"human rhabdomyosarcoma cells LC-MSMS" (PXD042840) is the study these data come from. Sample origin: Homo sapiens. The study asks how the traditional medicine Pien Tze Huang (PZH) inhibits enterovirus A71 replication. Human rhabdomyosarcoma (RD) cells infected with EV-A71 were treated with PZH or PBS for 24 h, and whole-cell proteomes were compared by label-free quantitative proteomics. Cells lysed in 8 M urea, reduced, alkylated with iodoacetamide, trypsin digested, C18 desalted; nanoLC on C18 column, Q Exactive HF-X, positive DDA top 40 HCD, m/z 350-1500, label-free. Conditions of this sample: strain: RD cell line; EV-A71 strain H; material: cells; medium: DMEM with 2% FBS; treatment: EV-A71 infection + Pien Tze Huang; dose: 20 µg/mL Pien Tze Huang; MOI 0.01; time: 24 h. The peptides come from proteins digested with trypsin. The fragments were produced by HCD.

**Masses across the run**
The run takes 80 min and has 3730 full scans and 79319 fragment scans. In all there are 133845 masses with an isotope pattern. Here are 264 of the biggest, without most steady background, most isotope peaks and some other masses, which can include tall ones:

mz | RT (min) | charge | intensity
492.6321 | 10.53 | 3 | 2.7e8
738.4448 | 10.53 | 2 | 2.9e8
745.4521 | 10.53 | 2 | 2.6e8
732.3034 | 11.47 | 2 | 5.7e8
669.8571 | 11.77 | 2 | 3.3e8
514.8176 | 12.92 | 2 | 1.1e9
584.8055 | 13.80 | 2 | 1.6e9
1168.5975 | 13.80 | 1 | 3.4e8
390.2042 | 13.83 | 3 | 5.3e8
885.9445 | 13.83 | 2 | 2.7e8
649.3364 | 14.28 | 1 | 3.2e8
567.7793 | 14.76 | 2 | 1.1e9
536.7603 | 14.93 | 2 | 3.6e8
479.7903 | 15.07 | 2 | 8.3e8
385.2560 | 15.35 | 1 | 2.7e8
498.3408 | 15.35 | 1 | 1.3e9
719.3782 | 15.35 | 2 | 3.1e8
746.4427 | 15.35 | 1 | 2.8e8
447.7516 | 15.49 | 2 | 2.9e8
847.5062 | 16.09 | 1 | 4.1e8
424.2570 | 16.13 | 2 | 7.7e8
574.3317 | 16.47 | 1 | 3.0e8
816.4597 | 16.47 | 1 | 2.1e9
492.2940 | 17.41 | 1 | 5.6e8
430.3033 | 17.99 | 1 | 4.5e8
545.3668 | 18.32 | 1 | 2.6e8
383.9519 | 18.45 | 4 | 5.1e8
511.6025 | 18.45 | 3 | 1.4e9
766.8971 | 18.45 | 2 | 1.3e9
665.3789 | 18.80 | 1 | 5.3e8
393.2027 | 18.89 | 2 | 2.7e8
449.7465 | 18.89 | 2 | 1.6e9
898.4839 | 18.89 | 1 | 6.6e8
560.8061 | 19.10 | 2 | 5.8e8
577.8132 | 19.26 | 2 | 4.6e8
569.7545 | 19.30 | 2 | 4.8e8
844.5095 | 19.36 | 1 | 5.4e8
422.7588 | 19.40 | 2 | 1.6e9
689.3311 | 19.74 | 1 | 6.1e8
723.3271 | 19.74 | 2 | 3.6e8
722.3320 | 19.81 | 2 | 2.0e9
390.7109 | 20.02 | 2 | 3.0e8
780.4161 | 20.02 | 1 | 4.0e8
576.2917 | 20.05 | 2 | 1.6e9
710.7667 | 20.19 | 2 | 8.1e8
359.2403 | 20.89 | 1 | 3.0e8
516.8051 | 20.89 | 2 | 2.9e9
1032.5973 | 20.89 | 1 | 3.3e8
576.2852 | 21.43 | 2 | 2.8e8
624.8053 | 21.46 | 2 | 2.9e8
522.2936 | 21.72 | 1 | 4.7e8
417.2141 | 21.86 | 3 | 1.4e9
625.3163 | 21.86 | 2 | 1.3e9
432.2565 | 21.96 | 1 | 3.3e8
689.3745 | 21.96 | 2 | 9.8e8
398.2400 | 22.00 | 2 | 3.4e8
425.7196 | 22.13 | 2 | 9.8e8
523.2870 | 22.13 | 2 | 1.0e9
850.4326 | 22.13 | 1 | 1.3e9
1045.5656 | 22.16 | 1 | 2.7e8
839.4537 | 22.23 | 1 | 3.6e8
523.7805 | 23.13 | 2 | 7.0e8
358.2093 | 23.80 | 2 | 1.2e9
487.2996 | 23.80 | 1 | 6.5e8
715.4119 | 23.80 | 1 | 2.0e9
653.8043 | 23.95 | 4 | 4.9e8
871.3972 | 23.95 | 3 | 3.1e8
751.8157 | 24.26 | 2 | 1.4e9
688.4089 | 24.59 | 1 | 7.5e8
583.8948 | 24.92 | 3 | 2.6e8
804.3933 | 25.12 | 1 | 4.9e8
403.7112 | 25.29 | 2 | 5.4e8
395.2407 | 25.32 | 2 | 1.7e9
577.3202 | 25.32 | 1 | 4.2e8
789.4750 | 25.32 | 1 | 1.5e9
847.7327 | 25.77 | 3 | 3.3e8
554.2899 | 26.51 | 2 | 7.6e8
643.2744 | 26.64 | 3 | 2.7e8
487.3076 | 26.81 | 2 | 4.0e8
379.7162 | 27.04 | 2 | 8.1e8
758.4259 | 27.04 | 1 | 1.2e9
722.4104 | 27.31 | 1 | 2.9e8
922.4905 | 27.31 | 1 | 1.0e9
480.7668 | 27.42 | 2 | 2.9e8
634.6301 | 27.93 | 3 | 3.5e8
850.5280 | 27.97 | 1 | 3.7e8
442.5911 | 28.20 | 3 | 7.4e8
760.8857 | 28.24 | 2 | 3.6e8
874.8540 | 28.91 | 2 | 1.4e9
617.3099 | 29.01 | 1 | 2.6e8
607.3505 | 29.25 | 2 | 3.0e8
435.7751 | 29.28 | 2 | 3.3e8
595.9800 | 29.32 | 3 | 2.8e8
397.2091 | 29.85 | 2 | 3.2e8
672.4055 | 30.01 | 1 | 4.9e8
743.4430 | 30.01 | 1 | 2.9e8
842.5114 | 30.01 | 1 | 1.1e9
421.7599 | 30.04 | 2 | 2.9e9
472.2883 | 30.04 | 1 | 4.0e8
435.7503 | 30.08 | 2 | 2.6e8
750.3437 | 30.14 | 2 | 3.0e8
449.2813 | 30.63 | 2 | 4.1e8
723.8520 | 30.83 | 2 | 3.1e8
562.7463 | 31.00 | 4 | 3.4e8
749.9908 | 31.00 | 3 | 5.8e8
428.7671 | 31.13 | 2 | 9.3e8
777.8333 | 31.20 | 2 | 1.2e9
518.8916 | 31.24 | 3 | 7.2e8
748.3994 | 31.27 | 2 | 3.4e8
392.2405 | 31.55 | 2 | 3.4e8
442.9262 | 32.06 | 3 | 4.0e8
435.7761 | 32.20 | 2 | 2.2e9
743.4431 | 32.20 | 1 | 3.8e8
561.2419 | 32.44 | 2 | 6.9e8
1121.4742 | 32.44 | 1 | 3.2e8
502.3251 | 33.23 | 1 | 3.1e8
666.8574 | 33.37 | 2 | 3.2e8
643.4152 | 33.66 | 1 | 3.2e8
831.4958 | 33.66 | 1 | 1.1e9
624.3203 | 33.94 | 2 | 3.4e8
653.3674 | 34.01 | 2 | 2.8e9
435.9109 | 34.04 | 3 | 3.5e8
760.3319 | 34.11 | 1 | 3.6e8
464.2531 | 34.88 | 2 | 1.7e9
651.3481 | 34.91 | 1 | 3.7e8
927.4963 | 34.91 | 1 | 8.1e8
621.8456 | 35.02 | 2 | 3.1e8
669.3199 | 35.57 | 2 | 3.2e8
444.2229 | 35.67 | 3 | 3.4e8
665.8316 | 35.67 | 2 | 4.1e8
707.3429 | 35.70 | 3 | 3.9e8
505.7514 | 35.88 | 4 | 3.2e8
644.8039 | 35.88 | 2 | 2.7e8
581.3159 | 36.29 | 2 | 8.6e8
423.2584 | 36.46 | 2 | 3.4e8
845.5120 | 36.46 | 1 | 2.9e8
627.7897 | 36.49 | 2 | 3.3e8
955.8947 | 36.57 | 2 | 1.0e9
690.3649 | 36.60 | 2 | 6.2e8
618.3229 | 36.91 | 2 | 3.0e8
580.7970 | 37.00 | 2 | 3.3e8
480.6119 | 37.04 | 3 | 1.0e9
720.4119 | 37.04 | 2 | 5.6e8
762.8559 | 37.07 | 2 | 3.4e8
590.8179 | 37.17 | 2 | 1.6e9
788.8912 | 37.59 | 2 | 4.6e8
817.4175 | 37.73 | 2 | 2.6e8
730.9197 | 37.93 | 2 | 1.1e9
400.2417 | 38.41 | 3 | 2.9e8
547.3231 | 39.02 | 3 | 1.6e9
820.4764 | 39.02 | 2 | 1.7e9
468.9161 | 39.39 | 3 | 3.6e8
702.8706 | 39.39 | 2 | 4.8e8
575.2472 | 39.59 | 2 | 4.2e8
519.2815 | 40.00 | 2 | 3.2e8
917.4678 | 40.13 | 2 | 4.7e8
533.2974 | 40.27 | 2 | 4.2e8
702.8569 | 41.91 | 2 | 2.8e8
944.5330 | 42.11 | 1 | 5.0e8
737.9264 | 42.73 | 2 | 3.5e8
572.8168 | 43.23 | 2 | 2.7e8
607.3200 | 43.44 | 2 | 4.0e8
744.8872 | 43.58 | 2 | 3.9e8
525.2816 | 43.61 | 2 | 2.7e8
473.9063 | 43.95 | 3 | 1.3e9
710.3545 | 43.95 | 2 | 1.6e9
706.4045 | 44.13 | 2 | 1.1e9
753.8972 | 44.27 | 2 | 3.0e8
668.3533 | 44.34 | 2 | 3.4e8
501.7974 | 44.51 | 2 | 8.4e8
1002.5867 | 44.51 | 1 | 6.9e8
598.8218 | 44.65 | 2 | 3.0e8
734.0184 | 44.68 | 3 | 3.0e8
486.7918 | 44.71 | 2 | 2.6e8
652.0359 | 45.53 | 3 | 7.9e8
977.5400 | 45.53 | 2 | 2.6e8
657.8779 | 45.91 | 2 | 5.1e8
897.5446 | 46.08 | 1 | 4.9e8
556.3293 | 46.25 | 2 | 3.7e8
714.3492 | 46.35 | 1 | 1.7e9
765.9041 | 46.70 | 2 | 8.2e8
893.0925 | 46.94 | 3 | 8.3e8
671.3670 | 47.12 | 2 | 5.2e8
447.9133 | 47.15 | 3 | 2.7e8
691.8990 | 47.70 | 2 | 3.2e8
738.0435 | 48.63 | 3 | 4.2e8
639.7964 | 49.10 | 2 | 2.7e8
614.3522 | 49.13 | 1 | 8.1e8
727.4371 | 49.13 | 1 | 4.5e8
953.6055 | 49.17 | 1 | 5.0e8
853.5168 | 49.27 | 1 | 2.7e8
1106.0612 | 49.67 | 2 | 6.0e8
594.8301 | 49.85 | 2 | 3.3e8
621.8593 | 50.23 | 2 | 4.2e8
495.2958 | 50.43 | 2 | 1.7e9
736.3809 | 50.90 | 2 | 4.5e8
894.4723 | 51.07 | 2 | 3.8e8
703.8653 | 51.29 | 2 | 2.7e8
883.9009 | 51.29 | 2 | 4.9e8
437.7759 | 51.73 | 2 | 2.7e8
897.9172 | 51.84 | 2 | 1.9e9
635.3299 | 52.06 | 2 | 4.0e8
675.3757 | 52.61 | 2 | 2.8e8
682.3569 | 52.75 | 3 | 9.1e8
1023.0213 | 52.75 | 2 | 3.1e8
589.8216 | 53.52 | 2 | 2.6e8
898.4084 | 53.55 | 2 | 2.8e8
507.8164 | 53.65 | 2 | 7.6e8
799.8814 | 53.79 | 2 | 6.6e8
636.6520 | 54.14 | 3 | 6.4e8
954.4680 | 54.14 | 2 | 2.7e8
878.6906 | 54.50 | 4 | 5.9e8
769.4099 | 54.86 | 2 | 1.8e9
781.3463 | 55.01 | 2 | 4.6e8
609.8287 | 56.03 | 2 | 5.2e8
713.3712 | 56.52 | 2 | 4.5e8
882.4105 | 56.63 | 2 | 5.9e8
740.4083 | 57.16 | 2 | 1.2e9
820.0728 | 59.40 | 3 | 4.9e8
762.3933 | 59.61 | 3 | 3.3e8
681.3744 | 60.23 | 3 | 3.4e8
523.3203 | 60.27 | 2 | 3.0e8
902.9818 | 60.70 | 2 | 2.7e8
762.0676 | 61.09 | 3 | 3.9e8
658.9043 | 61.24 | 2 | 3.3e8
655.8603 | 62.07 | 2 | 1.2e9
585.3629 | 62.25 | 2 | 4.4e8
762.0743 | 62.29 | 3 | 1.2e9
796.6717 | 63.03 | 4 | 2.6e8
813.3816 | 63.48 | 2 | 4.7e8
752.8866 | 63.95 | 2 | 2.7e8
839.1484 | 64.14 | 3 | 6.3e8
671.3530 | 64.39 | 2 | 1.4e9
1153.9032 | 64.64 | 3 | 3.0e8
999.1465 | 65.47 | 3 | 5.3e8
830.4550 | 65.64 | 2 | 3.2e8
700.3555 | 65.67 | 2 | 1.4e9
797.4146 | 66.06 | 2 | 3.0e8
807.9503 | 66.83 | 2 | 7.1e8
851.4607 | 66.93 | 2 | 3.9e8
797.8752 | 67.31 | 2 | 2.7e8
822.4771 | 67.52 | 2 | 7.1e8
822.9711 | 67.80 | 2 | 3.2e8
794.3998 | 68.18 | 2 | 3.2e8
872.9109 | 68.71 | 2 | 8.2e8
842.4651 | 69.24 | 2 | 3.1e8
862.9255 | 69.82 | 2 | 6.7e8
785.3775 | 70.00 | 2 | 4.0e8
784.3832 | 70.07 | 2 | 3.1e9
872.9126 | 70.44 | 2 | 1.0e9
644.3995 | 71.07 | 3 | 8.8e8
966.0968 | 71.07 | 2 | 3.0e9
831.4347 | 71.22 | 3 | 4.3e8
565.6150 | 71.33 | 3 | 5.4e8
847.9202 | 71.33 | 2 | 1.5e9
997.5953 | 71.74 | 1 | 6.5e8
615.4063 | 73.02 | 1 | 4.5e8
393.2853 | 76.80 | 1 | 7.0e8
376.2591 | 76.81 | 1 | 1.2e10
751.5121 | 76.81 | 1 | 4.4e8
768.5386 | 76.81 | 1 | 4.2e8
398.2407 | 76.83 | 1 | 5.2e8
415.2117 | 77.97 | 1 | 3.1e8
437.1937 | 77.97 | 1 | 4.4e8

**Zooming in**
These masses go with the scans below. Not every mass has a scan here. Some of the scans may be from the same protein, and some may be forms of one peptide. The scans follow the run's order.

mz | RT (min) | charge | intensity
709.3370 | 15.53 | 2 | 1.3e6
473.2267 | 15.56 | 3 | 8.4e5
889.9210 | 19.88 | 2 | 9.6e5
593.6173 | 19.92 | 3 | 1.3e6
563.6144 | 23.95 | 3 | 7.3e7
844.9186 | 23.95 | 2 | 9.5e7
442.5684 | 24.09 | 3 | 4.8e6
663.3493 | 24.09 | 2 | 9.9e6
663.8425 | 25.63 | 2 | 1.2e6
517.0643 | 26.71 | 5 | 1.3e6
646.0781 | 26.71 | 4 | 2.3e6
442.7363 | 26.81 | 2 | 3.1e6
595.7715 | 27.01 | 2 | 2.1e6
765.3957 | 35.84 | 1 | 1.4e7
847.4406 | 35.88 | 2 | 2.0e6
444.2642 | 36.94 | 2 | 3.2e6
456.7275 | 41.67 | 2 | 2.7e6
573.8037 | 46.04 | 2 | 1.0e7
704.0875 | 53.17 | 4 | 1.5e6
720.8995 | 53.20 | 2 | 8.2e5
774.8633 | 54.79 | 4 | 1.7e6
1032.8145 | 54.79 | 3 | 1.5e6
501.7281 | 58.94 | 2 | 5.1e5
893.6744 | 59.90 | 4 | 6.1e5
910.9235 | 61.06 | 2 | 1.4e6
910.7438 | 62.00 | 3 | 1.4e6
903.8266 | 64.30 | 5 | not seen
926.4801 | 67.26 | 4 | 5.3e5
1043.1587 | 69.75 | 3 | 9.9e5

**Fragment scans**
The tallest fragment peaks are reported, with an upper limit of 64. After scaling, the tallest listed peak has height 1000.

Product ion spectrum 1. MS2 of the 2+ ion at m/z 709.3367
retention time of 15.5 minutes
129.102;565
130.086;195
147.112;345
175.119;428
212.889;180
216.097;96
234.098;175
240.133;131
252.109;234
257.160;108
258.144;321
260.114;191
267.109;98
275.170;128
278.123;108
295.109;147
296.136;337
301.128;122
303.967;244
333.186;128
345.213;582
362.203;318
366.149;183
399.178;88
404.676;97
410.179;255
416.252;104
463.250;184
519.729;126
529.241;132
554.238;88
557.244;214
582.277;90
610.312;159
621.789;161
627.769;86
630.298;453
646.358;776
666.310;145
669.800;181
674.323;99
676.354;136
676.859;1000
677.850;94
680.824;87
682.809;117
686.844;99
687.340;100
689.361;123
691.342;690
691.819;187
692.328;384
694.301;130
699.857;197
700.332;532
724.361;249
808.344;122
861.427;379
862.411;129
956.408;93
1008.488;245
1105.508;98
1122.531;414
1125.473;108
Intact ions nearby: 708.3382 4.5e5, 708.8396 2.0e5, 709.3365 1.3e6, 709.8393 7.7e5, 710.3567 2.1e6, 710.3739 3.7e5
Best match: GTHNFHNFTSQK (confidence 0.99)
Source protein: Pseudouridylate synthase 1 homolog (PUS1, Q9Y606)
Assigned peaks:
129.10	y1-H2O
130.09	y1-NH3
147.11	y1
216.10	int(SQ)
252.11	int(HN)
257.16	y2-H2O
258.14	y2-NH3
275.17	y2
278.12	b3-H2O
296.14	b3
362.20	y3
399.18	int(HNF)
404.68	b7 2+
410.18	b4
463.25	y4
519.73	b9-H2O 2+
557.24	b5
610.31	y5
621.79	y10-NH3 2+
627.77	b11-NH3 2+
630.30	y10 2+
666.31	a6
680.82	y11 2+
694.30	b6
700.33	precursor-H2O 2+
724.36	y6
808.34	b7
861.43	y7
1008.49	y8
1105.51	y9-NH3
1122.53	y9
1125.47	b10-H2O

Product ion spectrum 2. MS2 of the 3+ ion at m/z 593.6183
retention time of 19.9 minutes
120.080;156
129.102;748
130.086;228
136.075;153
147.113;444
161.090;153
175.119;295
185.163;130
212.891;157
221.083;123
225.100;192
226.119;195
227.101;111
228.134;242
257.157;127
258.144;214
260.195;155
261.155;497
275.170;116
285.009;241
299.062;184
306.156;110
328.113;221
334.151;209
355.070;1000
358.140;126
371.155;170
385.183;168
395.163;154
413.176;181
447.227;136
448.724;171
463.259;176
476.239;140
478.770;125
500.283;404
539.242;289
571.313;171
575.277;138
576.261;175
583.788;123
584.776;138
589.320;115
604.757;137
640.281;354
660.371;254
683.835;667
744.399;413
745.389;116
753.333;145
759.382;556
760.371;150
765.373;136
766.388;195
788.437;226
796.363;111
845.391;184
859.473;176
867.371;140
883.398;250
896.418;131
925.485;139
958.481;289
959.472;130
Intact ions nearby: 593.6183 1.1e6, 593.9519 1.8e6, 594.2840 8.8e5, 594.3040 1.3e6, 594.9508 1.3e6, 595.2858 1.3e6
Best match: TSSHPEMLHGMAPQQK (confidence 0.99)
Source protein: Muscular LMNA-interacting protein (MLIP, Q5VWP3)
Assigned peaks:
129.10	y1-H2O
130.09	y1-NH3
147.11	y1
161.09	a2
258.14	y2-NH3
275.17	y2
385.18	a4
395.16	b4-H2O
413.18	b4
448.72	y8 2+
500.28	y4
539.24	b10 2+
604.76	b11 2+
640.28	b12 2+
683.84	y12 2+
759.38	y7
883.40	b8

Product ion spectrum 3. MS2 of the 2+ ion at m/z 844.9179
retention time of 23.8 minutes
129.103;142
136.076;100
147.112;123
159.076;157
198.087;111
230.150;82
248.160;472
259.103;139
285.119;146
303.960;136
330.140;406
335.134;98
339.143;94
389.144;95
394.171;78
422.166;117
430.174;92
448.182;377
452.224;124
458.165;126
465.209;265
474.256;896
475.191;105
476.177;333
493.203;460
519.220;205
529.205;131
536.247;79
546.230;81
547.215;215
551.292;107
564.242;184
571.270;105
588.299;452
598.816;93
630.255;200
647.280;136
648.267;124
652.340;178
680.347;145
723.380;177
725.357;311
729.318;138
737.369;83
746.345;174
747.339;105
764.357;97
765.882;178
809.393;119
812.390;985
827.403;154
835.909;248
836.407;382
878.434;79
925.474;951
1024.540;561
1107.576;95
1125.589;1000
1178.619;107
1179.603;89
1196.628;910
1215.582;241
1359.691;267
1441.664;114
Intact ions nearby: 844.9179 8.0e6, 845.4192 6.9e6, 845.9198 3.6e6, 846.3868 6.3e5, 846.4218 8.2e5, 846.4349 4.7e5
Best match: ASGNYATVISHNPETK (confidence 0.99)
Source protein: Large ribosomal subunit protein uL2 (RPL8, P62917)
Assigned peaks:
129.10	y1-H2O
136.08	imm(Y)
147.11	y1
159.08	b2
198.09	b3-H2O
230.15	y2-H2O
248.16	y2
259.10	int(SGN)
330.14	b4
335.13	int(GNY)
339.14	int(SHN)
422.17	int(SGNY)
452.22	int(ISHN)
465.21	a5
474.26	y4
475.19	b5-H2O
476.18	b5-NH3
493.20	b5
536.25	a6
546.23	b6-H2O
547.22	b6-NH3
564.24	b6
571.27	y5-NH3
588.30	y5
598.82	y11 2+
647.28	b7-H2O
648.27	b7-NH3
680.35	y12 2+
725.36	y6
737.37	y13 2+
746.35	b8-H2O
764.36	b8
765.88	y14 2+
809.39	y15 2+
812.39	y7
835.91	precursor-H2O 2+
836.41	precursor-NH3 2+
925.47	y8
1024.54	y9
1107.58	y10-H2O
1125.59	y10
1178.62	y11-H2O
1179.60	y11-NH3
1196.63	y11
1215.58	b12
1359.69	y12
1441.66	b14

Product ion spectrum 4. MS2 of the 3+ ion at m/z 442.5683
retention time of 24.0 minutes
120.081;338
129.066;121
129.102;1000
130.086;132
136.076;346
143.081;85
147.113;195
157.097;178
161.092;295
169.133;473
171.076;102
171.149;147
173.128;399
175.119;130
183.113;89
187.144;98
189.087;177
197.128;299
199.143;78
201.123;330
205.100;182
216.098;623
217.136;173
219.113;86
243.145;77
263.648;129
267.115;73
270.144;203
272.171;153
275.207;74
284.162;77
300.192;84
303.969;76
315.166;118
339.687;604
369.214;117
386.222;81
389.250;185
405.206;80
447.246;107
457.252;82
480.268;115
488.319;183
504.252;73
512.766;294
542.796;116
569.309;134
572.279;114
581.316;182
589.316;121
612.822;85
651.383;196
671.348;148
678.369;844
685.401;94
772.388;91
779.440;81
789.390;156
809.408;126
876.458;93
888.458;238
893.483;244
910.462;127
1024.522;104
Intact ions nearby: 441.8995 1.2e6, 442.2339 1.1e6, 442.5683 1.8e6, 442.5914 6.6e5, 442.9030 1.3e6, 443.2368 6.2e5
Best match: TSLMNQYVNKK (confidence 0.99)
Source protein: Ras-related protein Rab-7a (RAB7A, P51149)
Assigned peaks:
129.10	y1-H2O
130.09	y1-NH3
136.08	imm(Y)
147.11	y1
161.09	a2
171.08	b2-H2O
189.09	b2
275.21	y2
284.16	b3-H2O
389.25	y3
447.25	y7 2+
488.32	y4
504.25	y8-NH3 2+
512.77	y8 2+
569.31	y9 2+
612.82	y10 2+
651.38	y5
779.44	y6
876.46	y7-NH3
893.48	y7
1024.52	y8

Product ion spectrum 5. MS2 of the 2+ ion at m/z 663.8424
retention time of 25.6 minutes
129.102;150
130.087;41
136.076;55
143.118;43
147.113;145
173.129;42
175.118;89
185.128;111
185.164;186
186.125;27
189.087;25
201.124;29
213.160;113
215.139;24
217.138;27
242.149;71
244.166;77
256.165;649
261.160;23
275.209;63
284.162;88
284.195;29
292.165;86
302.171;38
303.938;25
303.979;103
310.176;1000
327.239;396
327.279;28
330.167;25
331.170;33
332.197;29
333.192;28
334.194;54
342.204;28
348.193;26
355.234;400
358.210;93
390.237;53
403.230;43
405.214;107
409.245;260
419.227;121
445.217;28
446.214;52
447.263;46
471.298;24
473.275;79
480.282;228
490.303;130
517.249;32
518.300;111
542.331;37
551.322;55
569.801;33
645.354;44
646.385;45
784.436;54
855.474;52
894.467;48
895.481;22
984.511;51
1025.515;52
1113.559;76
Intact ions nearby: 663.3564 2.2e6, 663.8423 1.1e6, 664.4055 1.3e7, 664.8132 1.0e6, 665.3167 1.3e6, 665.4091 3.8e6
Against scan 4, this peptide measures about 0.99 Da heavier. The peaks in common include scan 4's b2, y1 and y2. Moved by the same mass, divided by the ion's charge: that scan's y3 to 390.24, y7 to 894.47, y8 to 1025.52, y9 2+ to 569.80.
Best match: TSLMNQYVN(deam)KK (confidence 0.75); alternatively TSLMN(deam)QYVNKK (confidence 0.05)
The doubt is over which residue is modified.
Source protein: Ras-related protein Rab-7a (RAB7A, P51149), if the peptide is right
Assigned peaks, taking the likeliest candidate:
129.10	y1-H2O
130.09	y1-NH3
136.08	imm(Y)
147.11	y1
189.09	b2
275.21	y2
284.16	b3-H2O
302.17	b3
390.24	y3
569.80	y9 2+
894.47	y7
1025.52	y8

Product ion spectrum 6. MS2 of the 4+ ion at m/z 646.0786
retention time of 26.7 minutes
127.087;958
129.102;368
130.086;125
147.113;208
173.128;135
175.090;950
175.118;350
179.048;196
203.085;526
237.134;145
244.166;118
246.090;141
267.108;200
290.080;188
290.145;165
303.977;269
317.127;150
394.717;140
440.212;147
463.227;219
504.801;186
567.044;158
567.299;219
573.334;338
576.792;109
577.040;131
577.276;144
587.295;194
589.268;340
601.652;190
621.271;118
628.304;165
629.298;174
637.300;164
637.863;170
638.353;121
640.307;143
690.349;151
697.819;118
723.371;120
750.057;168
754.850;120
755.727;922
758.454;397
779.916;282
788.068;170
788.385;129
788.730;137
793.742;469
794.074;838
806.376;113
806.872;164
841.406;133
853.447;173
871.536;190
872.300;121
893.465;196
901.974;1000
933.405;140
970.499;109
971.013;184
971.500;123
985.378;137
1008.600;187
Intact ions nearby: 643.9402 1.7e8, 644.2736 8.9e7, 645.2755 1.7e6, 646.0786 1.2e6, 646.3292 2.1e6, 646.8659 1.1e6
Best match: AMNPVEHPFGGGNHQHIGKPSTIR (confidence 0.99)
Source protein: Large ribosomal subunit protein uL2 (RPL8, P62917)
Assigned peaks:
175.09	a2
175.12	y1
203.09	b2
246.09	int(MN)
267.11	int(EH)
317.13	b3
440.21	int(NPVE)
463.23	int(PVEH)
504.80	y9 2+
567.04	y21 4+
567.30	y21 4+ M+1
573.33	y5
589.27	b12-NH3 2+
601.65	y17 3+
690.35	y19 3+
723.37	y20 3+
755.73	y21 3+
758.45	y7
779.92	y15 2+
793.74	y22 3+
794.07	y22 3+ M+1
853.45	y16 2+
871.54	y8
893.47	y17-NH3 2+
901.97	y17 2+
970.50	y18 2+
1008.60	y9

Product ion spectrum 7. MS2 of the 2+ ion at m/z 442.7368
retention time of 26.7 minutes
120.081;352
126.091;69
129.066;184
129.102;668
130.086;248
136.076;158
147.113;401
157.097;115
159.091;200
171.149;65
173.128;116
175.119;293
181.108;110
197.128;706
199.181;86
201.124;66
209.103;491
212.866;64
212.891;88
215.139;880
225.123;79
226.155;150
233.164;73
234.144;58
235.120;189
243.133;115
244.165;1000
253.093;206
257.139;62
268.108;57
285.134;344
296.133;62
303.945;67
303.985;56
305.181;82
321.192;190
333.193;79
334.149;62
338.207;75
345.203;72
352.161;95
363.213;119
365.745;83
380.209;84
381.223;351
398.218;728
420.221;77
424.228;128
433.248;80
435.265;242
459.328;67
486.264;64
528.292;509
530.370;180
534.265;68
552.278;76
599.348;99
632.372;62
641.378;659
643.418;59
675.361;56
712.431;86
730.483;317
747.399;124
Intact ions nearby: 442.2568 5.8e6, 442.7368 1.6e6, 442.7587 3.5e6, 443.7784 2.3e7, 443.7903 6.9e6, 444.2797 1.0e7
Best match: HDVLSGTR (confidence 0.90)
Source protein: Putative RNA-binding protein Luc7-like 2 (LUC7L2, Q9Y383)
Assigned peaks:
175.12	y1
253.09	b2
334.15	b3-H2O
352.16	b3
420.22	y4
534.27	b5-H2O
552.28	b5
632.37	y6
747.40	y7

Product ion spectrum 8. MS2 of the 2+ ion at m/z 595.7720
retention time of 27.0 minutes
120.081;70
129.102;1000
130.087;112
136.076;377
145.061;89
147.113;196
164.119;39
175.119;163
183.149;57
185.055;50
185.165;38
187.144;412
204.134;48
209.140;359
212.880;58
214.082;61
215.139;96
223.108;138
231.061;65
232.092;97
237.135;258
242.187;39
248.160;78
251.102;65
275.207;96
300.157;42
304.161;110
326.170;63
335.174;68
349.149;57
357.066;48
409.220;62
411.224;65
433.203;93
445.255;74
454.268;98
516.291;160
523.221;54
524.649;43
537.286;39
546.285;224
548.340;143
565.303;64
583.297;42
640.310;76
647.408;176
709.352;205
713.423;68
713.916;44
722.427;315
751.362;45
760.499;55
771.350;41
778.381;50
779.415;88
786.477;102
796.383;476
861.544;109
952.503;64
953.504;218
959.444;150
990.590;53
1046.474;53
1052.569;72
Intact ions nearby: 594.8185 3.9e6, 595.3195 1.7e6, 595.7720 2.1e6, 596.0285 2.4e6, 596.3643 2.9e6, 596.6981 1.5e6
Best match: SGSYSYLEER (confidence 0.99)
Source protein: Protein phosphatase 1 regulatory subunit 12A (PPP1R12A, O14974)
Assigned peaks:
136.08	imm(Y)
145.06	b2
175.12	y1
214.08	b3-H2O
232.09	b3
304.16	y2
433.20	y3
546.29	y4
709.35	y5
796.38	y6
959.44	y7
1046.47	y8

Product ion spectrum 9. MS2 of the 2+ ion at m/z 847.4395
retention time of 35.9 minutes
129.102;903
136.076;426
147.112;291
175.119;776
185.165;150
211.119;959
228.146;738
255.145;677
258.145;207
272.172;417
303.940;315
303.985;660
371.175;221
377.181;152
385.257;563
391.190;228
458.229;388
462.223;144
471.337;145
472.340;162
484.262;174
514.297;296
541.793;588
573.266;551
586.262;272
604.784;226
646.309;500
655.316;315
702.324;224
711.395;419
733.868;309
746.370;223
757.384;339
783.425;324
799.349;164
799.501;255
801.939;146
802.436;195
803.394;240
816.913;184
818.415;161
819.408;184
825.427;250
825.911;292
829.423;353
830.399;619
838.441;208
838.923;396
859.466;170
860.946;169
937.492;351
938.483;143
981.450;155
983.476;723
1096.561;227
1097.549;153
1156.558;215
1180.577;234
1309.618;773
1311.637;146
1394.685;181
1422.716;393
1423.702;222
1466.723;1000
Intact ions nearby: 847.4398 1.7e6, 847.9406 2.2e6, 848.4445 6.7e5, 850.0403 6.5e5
Best match: ARPC(cam)IIPENEEIPR (confidence 0.99)
Source protein: LIM and senescent cell antigen-like-containing domain protein 3 (LIMS3, P0CW19)
Assigned peaks:
175.12	y1
211.12	b2-NH3
228.15	b2
255.15	y2-NH3
272.17	y2
371.18	int(PC(cam)I)
385.26	y3
484.26	int(PC(cam)II)
514.30	y4
646.31	b11-H2O 2+
655.32	b11 2+
711.40	b6
733.87	y12 2+
757.38	y6
838.44	precursor-H2O 2+
838.92	precursor-NH3 2+
937.49	b8
983.48	y8
1096.56	y9
1180.58	b10
1309.62	b11
1422.72	b12
1466.72	y12

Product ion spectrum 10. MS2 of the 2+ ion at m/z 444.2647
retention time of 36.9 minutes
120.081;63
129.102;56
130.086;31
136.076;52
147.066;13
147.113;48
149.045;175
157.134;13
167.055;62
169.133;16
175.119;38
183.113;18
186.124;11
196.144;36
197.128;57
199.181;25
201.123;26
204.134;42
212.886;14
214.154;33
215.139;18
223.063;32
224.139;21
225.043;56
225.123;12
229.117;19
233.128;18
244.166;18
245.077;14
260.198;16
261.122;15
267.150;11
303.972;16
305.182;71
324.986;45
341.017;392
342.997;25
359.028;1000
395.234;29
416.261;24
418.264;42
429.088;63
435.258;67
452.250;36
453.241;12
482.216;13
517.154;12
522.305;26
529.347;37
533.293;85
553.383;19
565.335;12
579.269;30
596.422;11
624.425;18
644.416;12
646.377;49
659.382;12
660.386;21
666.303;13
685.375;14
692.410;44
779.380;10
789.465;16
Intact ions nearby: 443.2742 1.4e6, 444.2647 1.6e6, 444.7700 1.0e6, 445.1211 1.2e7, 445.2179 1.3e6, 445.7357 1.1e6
Best match: QLIDITGK (confidence 0.99)
Source protein: Ubiquitin-associated protein 2-like (UBAP2L, Q14157)
Assigned peaks:
129.10	y1-H2O
130.09	y1-NH3
147.11	y1
186.12	y2-H2O
201.12	y4-NH3 2+
204.13	y2
214.15	a2
224.14	b2-H2O
225.12	b2-NH3
267.15	y5 2+
305.18	y3
418.26	y4
435.26	precursor-H2O 2+
452.25	b4-H2O
533.29	y5
565.34	b5-H2O
646.38	y6

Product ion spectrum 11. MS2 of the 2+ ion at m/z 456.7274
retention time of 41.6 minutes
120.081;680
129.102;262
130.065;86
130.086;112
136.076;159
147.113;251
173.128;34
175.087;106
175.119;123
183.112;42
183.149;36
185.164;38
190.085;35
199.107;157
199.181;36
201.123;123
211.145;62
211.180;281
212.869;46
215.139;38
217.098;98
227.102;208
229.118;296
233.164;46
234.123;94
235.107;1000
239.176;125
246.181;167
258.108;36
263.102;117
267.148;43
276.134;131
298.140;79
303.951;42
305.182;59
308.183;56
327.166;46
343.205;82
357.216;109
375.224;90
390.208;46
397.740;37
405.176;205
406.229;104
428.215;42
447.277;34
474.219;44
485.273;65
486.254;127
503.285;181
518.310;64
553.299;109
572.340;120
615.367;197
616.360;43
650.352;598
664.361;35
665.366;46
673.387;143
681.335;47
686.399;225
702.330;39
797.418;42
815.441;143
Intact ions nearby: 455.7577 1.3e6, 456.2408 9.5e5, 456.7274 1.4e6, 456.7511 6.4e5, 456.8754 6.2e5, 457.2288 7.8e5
Best match: DFFQEVK (confidence 0.99)
Source protein: Thioredoxin domain-containing protein 9 (TXNDC9, O14530)
Assigned peaks:
120.08	imm(F)
129.10	y1-H2O
130.09	y1-NH3
147.11	y1
201.12	int(EV-CO)
229.12	int(EV)
235.11	a2
246.18	y2
258.11	int(QE)
263.10	b2
276.13	int(FQ)
357.22	y3-H2O
375.22	y3
390.21	y6-H2O 2+
405.18	int(FQE)
485.27	y4-H2O
486.25	y4-NH3
503.29	y4
650.35	y5
797.42	y6

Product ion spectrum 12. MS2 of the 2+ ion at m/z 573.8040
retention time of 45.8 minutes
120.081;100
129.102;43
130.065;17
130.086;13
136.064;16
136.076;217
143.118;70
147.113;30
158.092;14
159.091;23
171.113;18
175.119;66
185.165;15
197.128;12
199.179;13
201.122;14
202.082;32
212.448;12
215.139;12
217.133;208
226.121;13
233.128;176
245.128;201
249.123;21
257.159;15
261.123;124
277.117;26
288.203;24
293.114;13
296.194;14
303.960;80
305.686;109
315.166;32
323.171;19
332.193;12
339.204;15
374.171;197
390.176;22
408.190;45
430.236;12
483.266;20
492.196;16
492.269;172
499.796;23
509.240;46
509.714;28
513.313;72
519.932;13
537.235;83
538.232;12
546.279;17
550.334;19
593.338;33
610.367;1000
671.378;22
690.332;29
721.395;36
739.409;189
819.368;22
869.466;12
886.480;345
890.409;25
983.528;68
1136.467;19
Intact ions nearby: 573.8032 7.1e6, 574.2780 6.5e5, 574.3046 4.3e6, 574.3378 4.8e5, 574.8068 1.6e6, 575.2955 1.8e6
Best match: YPFEPPQIR (confidence 0.99)
Source protein: Ubiquitin-conjugating enzyme E2 T (UBE2T, Q9NPD8)
Assigned peaks:
120.08	imm(F)
136.08	imm(Y)
158.09	y1-NH3
175.12	y1
217.13	int(PF-CO)
226.12	int(PQ)
233.13	a2
245.13	int(PF)
249.12	int(FE-CO)
257.16	y4 2+
261.12	b2
277.12	int(FE)
288.20	y2
305.69	y5 2+
323.17	int(PPQ)
339.20	int(PQI)
374.17	int(PFE)
390.18	b3-H2O
408.19	b3
483.27	y8-H2O 2+
492.27	y8 2+
509.24	a4
513.31	y4
537.24	b4
593.34	y5-NH3
610.37	y5
721.40	y6-H2O
739.41	y6
886.48	y7
983.53	y8

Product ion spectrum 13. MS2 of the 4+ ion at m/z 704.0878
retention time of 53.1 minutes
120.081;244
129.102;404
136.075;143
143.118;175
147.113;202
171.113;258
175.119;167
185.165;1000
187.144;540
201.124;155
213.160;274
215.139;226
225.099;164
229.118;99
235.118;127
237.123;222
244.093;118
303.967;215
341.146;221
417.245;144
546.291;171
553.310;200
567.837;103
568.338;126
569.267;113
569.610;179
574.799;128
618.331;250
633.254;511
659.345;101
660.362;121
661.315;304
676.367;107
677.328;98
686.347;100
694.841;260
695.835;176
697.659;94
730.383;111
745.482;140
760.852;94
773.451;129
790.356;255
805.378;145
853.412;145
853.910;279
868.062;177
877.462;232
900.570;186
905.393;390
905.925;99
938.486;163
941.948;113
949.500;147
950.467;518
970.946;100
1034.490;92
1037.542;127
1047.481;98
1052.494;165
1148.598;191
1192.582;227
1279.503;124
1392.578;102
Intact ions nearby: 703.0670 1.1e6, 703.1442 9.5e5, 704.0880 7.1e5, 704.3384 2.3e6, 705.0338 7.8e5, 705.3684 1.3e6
Best match: LVEEHLDSEIQKLDQMDEDELER (confidence 0.99)
Source protein: Thioredoxin domain-containing protein 9 (TXNDC9, O14530)
Assigned peaks:
175.12	y1
185.17	a2
213.16	b2
417.25	y3
546.29	y4
661.32	y5
760.85	y12 2+
790.36	y6
905.39	y7
1034.49	b9-H2O
1052.49	b9
1279.50	y10
1392.58	y11

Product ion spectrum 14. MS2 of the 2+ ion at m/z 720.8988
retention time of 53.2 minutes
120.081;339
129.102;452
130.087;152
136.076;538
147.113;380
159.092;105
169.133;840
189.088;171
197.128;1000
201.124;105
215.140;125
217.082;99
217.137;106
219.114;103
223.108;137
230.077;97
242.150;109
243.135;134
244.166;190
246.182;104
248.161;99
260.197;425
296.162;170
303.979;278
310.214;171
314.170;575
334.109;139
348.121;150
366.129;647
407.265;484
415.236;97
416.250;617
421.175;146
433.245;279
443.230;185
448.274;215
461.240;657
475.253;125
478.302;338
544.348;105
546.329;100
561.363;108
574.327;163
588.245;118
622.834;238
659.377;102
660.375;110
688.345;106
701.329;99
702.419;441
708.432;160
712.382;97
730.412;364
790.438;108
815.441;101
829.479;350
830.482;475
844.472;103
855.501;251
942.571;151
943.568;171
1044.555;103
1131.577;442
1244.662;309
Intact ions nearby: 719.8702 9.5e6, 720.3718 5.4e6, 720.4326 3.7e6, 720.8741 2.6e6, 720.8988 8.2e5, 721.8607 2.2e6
Best match: PVISAENWKPATK (confidence 0.99)
Source protein: Ubiquitin-conjugating enzyme E2 L3 (UBE2L3, P68036) (or a close relative)
Assigned peaks:
129.10	y1-H2O
130.09	y1-NH3
147.11	y1
159.09	imm(W)
169.13	a2
197.13	b2
248.16	y2
310.21	b3
416.25	y4
544.35	y5
622.83	y11 2+
712.38	precursor-NH3 2+
844.47	y7
1044.56	y9
1131.58	y10
1244.66	y11

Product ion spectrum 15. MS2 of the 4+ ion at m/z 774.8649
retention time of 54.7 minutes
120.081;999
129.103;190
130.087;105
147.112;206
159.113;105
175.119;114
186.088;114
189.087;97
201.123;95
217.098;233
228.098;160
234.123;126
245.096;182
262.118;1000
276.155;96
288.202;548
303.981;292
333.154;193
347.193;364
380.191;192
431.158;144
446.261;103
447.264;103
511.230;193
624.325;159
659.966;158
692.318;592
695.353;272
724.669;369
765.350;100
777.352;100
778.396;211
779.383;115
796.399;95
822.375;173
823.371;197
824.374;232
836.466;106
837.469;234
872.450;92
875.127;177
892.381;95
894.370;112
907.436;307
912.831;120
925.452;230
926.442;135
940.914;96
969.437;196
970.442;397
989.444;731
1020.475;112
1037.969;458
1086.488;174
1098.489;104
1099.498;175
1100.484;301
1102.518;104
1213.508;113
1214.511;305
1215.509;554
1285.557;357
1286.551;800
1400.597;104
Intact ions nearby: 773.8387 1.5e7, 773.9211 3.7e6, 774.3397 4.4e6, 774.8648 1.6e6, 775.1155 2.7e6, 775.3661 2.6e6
Best match: ELHMLATEPPPGITC(cam)WQDKDQMDDLR (confidence 0.99)
Source protein: Ubiquitin-conjugating enzyme E2 T (UBE2T, Q9NPD8)
Assigned peaks:
175.12	y1
288.20	y2
380.19	b3
511.23	b4
624.33	b5
659.97	y16 3+
692.32	y17 3+
695.35	b6
724.67	y18 3+
777.35	y6
778.40	b7-H2O
796.40	b7
892.38	y7
907.44	b8-H2O
925.45	b8
940.91	y15 2+
989.44	y16 2+
1020.48	y8
1037.97	y17 2+
1086.49	y18 2+

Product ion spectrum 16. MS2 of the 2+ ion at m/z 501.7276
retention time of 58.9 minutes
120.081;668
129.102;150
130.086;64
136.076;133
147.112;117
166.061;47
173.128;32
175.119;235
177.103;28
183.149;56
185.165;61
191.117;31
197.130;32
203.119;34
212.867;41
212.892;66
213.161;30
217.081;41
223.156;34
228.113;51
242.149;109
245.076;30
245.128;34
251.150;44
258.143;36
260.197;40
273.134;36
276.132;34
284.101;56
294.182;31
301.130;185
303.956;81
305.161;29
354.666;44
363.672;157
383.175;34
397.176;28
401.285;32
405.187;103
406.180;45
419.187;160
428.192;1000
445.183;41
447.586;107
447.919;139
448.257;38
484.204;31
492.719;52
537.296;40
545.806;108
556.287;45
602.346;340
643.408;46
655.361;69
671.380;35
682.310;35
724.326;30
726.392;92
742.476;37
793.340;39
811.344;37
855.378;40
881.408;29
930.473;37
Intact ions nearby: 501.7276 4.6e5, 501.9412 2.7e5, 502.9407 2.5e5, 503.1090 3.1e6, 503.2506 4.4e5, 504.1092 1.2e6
Best match: not identified

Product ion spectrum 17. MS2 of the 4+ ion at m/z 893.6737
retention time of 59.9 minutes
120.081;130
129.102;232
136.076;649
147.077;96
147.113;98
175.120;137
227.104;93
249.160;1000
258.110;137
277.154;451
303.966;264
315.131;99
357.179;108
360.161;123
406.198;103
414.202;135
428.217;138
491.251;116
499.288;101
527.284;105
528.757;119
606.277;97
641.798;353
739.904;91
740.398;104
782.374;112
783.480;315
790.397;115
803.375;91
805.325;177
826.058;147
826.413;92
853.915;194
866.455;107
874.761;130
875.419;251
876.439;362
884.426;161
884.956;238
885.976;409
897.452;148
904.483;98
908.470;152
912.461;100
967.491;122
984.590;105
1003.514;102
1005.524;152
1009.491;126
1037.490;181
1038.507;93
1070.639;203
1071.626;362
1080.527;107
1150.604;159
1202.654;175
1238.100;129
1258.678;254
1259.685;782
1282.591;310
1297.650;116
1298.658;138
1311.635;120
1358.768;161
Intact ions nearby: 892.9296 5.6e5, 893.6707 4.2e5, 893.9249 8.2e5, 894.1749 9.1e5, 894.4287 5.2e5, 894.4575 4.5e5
Best match: YLEDNSDLFSEQLSHPMVAIPEHEALDSKEQ (confidence 0.90)
Source protein: a variant or close relative of Muscular LMNA-interacting protein (MLIP, Q5VWP3)
Assigned peaks:
120.08	imm(F)
136.08	imm(Y)
147.08	y1
249.16	a2
258.11	y2-H2O
277.15	b2
406.20	b3
491.25	y4
528.76	y9 2+
606.28	y5
641.80	y11 2+
790.40	y7
874.76	y23 3+
897.45	y16 2+
912.46	y24 3+
1009.49	y18 2+
1238.10	y22 2+
1282.59	y11
1311.64	y23 2+

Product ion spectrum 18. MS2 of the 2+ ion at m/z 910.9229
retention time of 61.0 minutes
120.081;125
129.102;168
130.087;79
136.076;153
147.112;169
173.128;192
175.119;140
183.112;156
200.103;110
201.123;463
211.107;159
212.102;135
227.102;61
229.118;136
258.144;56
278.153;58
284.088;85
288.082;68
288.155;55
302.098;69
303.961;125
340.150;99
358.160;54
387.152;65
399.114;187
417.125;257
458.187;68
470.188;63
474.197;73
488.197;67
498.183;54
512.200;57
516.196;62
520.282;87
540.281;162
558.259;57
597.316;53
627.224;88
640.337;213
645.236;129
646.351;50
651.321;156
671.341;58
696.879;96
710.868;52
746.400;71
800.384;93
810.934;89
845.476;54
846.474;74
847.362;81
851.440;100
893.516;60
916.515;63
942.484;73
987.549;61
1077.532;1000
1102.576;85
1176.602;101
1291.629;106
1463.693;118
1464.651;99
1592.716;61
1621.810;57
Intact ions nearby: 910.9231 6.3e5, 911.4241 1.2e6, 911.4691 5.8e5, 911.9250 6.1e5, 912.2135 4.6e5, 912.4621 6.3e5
Best match: EVEGDDVPESIMLEMK (confidence 0.99)
Source protein: Heterogeneous nuclear ribonucleoprotein U-like protein 2 (HNRNPUL2, Q1KMD3)
Assigned peaks:
129.10	y1-H2O
130.09	y1-NH3
147.11	y1
201.12	a2
211.11	b2-H2O
227.10	int(PE)
229.12	b2
278.15	y2
284.09	int(EGD-H2O)
288.08	int(GDD)
302.10	int(EGD)
340.15	b3-H2O
358.16	b3
387.15	int(GDDV)
417.13	int(EGDD)
512.20	b5-H2O
520.28	y4
558.26	int(PESIM)
627.22	b6-H2O
645.24	b6
651.32	y5
671.34	int(PESIML)
746.40	y6-H2O
851.44	y7
1077.53	y9
1176.60	y10
1291.63	y11
1592.72	y14

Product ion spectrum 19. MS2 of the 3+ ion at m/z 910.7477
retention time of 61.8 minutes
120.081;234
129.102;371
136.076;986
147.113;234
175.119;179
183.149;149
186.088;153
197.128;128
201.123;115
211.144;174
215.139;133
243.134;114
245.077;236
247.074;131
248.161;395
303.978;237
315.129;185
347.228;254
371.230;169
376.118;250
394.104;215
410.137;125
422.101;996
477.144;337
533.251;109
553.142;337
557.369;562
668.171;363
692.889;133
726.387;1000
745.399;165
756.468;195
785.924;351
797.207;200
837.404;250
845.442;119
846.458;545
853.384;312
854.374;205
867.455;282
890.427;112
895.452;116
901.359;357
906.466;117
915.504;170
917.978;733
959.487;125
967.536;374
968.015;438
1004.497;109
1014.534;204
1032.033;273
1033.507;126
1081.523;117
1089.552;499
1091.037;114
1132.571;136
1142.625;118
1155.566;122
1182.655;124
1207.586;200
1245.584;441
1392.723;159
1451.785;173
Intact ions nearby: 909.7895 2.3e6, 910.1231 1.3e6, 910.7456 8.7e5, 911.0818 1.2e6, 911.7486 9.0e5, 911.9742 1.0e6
Best match: C(pyrocam)DYMDEVTYGELEKEEAQPIVTK (confidence 0.70)
Source protein: Heterogeneous nuclear ribonucleoprotein U-like protein 2 (HNRNPUL2, Q1KMD3), if the peptide is right
Assigned peaks:
129.10	y1-H2O
136.08	imm(Y)
147.11	y1
183.15	int(PI-CO)
201.12	int(VT)
211.14	int(PI)
215.14	int(EL-CO)
243.13	int(EL)
245.08	int(DE)
247.07	int(MD)
248.16	y2
347.23	y3
371.23	int(LEK)
376.12	int(MDE)
394.10	a3
410.14	int(DYM)
422.10	b3
553.14	b4
557.37	y5
668.17	b5
692.89	y12 2+
756.47	y7
785.92	y14 2+
797.21	b6
867.46	y15 2+
917.98	y16 2+
1014.53	y9
1032.03	y18 2+
1089.55	y19 2+
1142.63	y10

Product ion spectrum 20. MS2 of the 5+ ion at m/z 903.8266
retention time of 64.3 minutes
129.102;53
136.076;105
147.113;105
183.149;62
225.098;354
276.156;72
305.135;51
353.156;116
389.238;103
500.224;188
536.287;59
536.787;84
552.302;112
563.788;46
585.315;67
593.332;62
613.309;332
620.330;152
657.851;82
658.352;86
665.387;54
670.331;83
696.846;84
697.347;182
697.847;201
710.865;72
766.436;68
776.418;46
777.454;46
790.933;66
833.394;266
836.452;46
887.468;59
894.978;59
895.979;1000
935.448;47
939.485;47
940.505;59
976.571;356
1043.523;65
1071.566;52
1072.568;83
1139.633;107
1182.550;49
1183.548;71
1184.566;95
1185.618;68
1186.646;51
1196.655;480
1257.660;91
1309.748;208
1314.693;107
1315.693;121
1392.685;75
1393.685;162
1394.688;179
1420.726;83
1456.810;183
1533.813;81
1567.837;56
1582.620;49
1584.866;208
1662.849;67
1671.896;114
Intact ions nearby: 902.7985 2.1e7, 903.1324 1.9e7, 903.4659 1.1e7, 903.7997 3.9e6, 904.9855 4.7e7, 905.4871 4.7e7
Best match: not identified

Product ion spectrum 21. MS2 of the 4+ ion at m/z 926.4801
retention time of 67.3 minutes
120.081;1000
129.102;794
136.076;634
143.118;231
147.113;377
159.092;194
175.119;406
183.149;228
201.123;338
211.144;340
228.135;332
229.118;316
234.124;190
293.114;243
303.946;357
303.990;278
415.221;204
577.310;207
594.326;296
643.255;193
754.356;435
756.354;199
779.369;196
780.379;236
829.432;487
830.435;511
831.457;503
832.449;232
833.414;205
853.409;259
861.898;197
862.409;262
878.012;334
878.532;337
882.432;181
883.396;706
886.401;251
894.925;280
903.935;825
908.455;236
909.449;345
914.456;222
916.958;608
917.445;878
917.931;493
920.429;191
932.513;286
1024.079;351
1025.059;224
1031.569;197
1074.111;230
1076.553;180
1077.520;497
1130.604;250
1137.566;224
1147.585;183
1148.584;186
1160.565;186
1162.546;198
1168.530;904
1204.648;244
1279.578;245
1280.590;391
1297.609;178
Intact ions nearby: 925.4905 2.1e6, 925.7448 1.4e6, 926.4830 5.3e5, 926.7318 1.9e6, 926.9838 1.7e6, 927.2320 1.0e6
Best match: LNKPFLFDTKPLIVQYEVNFQN(deam)GIEC(cam)GGAYVK (confidence 0.85)
Source protein: Calnexin (CANX, P27824)
Assigned peaks:
120.08	imm(F)
129.10	y1-H2O
136.08	imm(Y)
147.11	y1
228.14	b2
594.33	y6
754.36	y7
878.01	b15 2+
883.40	y8
1024.08	b17 2+
1168.53	y11
1279.58	y12-NH3

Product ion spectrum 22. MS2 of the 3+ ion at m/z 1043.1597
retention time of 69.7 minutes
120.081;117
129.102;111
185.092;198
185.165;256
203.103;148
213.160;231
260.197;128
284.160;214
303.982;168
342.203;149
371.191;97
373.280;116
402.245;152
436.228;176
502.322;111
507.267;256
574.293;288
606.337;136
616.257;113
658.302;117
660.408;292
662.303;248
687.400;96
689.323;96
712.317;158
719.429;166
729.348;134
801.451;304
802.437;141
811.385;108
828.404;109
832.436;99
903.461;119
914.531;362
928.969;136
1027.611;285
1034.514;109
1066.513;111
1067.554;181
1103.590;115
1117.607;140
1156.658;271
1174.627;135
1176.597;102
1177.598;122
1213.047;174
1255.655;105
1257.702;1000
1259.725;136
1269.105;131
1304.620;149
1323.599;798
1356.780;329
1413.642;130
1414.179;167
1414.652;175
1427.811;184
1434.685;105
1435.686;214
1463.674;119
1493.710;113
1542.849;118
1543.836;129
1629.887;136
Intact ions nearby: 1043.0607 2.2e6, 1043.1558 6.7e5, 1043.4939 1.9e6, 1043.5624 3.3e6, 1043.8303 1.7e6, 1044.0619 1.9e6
Best match: TTVSMALEEYLVC(cam)HGIPC(cam)YTLDGDNIR (confidence 0.90)
Source protein: Bifunctional 3'-phosphoadenosine 5'-phosphosulfate synthase 1 (PAPSS1, O43252)
Assigned peaks:
185.09	b2-H2O
203.10	b2
284.16	b3-H2O
371.19	b4-H2O
402.25	y3
574.29	y5
662.30	y11 2+
689.32	y6
903.46	y8
1066.51	y9
1269.11	y21 2+
1304.62	y22 2+
1323.60	y11
1413.64	y24 2+
1493.71	y13
Likely co-fragmented peptide: IVENSDAVTEILNNAELLK/2 at m/z 1043.06, with b2 213.16, y2 260.20, b3 342.20, y3 373.28, y4 502.32, b6 658.30, y6 687.40, y7 801.45, b8 828.40, y8 914.53, y9 1027.61, y10 1156.66, y11 1257.70, y12 1356.78, y13 1427.81

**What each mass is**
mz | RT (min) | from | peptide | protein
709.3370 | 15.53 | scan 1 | GTHNFHNFTSQK | PUS1
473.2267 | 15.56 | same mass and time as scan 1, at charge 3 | GTHNFHNFTSQK | PUS1
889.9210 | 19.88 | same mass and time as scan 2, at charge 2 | TSSHPEMLHGMAPQQK | MLIP
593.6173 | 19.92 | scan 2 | TSSHPEMLHGMAPQQK | MLIP
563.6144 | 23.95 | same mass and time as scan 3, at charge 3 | ASGNYATVISHNPETK | RPL8
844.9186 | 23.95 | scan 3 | ASGNYATVISHNPETK | RPL8
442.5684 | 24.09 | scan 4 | TSLMNQYVNKK | RAB7A
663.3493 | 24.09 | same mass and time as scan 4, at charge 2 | TSLMNQYVNKK | RAB7A
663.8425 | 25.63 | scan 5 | TSLMNQYVN(deam)KK (uncertain) | RAB7A, if the peptide is right
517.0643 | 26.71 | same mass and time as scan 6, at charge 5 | AMNPVEHPFGGGNHQHIGKPSTIR | RPL8
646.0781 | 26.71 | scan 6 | AMNPVEHPFGGGNHQHIGKPSTIR | RPL8
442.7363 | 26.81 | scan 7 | HDVLSGTR | LUC7L2
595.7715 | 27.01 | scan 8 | SGSYSYLEER | PPP1R12A
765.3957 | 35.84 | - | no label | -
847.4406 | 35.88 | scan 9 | ARPC(cam)IIPENEEIPR | LIMS3
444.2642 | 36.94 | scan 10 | QLIDITGK | UBAP2L
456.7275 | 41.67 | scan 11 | DFFQEVK | TXNDC9
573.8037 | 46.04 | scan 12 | YPFEPPQIR | UBE2T
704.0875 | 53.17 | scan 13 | LVEEHLDSEIQKLDQMDEDELER | TXNDC9
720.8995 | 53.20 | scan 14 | PVISAENWKPATK | UBE2L3 (or a close relative)
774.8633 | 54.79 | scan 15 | ELHMLATEPPPGITC(cam)WQDKDQMDDLR | UBE2T
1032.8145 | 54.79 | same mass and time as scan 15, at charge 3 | ELHMLATEPPPGITC(cam)WQDKDQMDDLR | UBE2T
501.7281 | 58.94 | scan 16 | no label | -
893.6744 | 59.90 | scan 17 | YLEDNSDLFSEQLSHPMVAIPEHEALDSKEQ | a variant or close relative of MLIP
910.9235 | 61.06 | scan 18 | EVEGDDVPESIMLEMK | HNRNPUL2
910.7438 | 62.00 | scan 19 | C(pyrocam)DYMDEVTYGELEKEEAQPIVTK (uncertain) | HNRNPUL2, if the peptide is right
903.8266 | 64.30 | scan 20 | no label | -
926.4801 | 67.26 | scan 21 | LNKPFLFDTKPLIVQYEVNFQN(deam)GIEC(cam)GGAYVK | CANX
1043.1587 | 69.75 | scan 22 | TTVSMALEEYLVC(cam)HGIPC(cam)YTLDGDNIR | PAPSS1

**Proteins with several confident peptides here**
- Scans 2 and 17: 2 peptides of Muscular LMNA-interacting protein (MLIP, Q5VWP3) or of its close relatives.
- Scans 3 and 6: 2 peptides of Large ribosomal subunit protein uL2 (RPL8, P62917). These scans cover residues 129-144 and 203-226 of its 257 residues.
- Scans 11 and 13: 2 peptides of Thioredoxin domain-containing protein 9 (TXNDC9, O14530). These scans cover residues 24-46 and 81-87 of its 226 residues.
- Scans 12 and 15: 2 peptides of Ubiquitin-conjugating enzyme E2 T (UBE2T, Q9NPD8). These scans cover residues 10-35 and 61-69 of its 197 residues.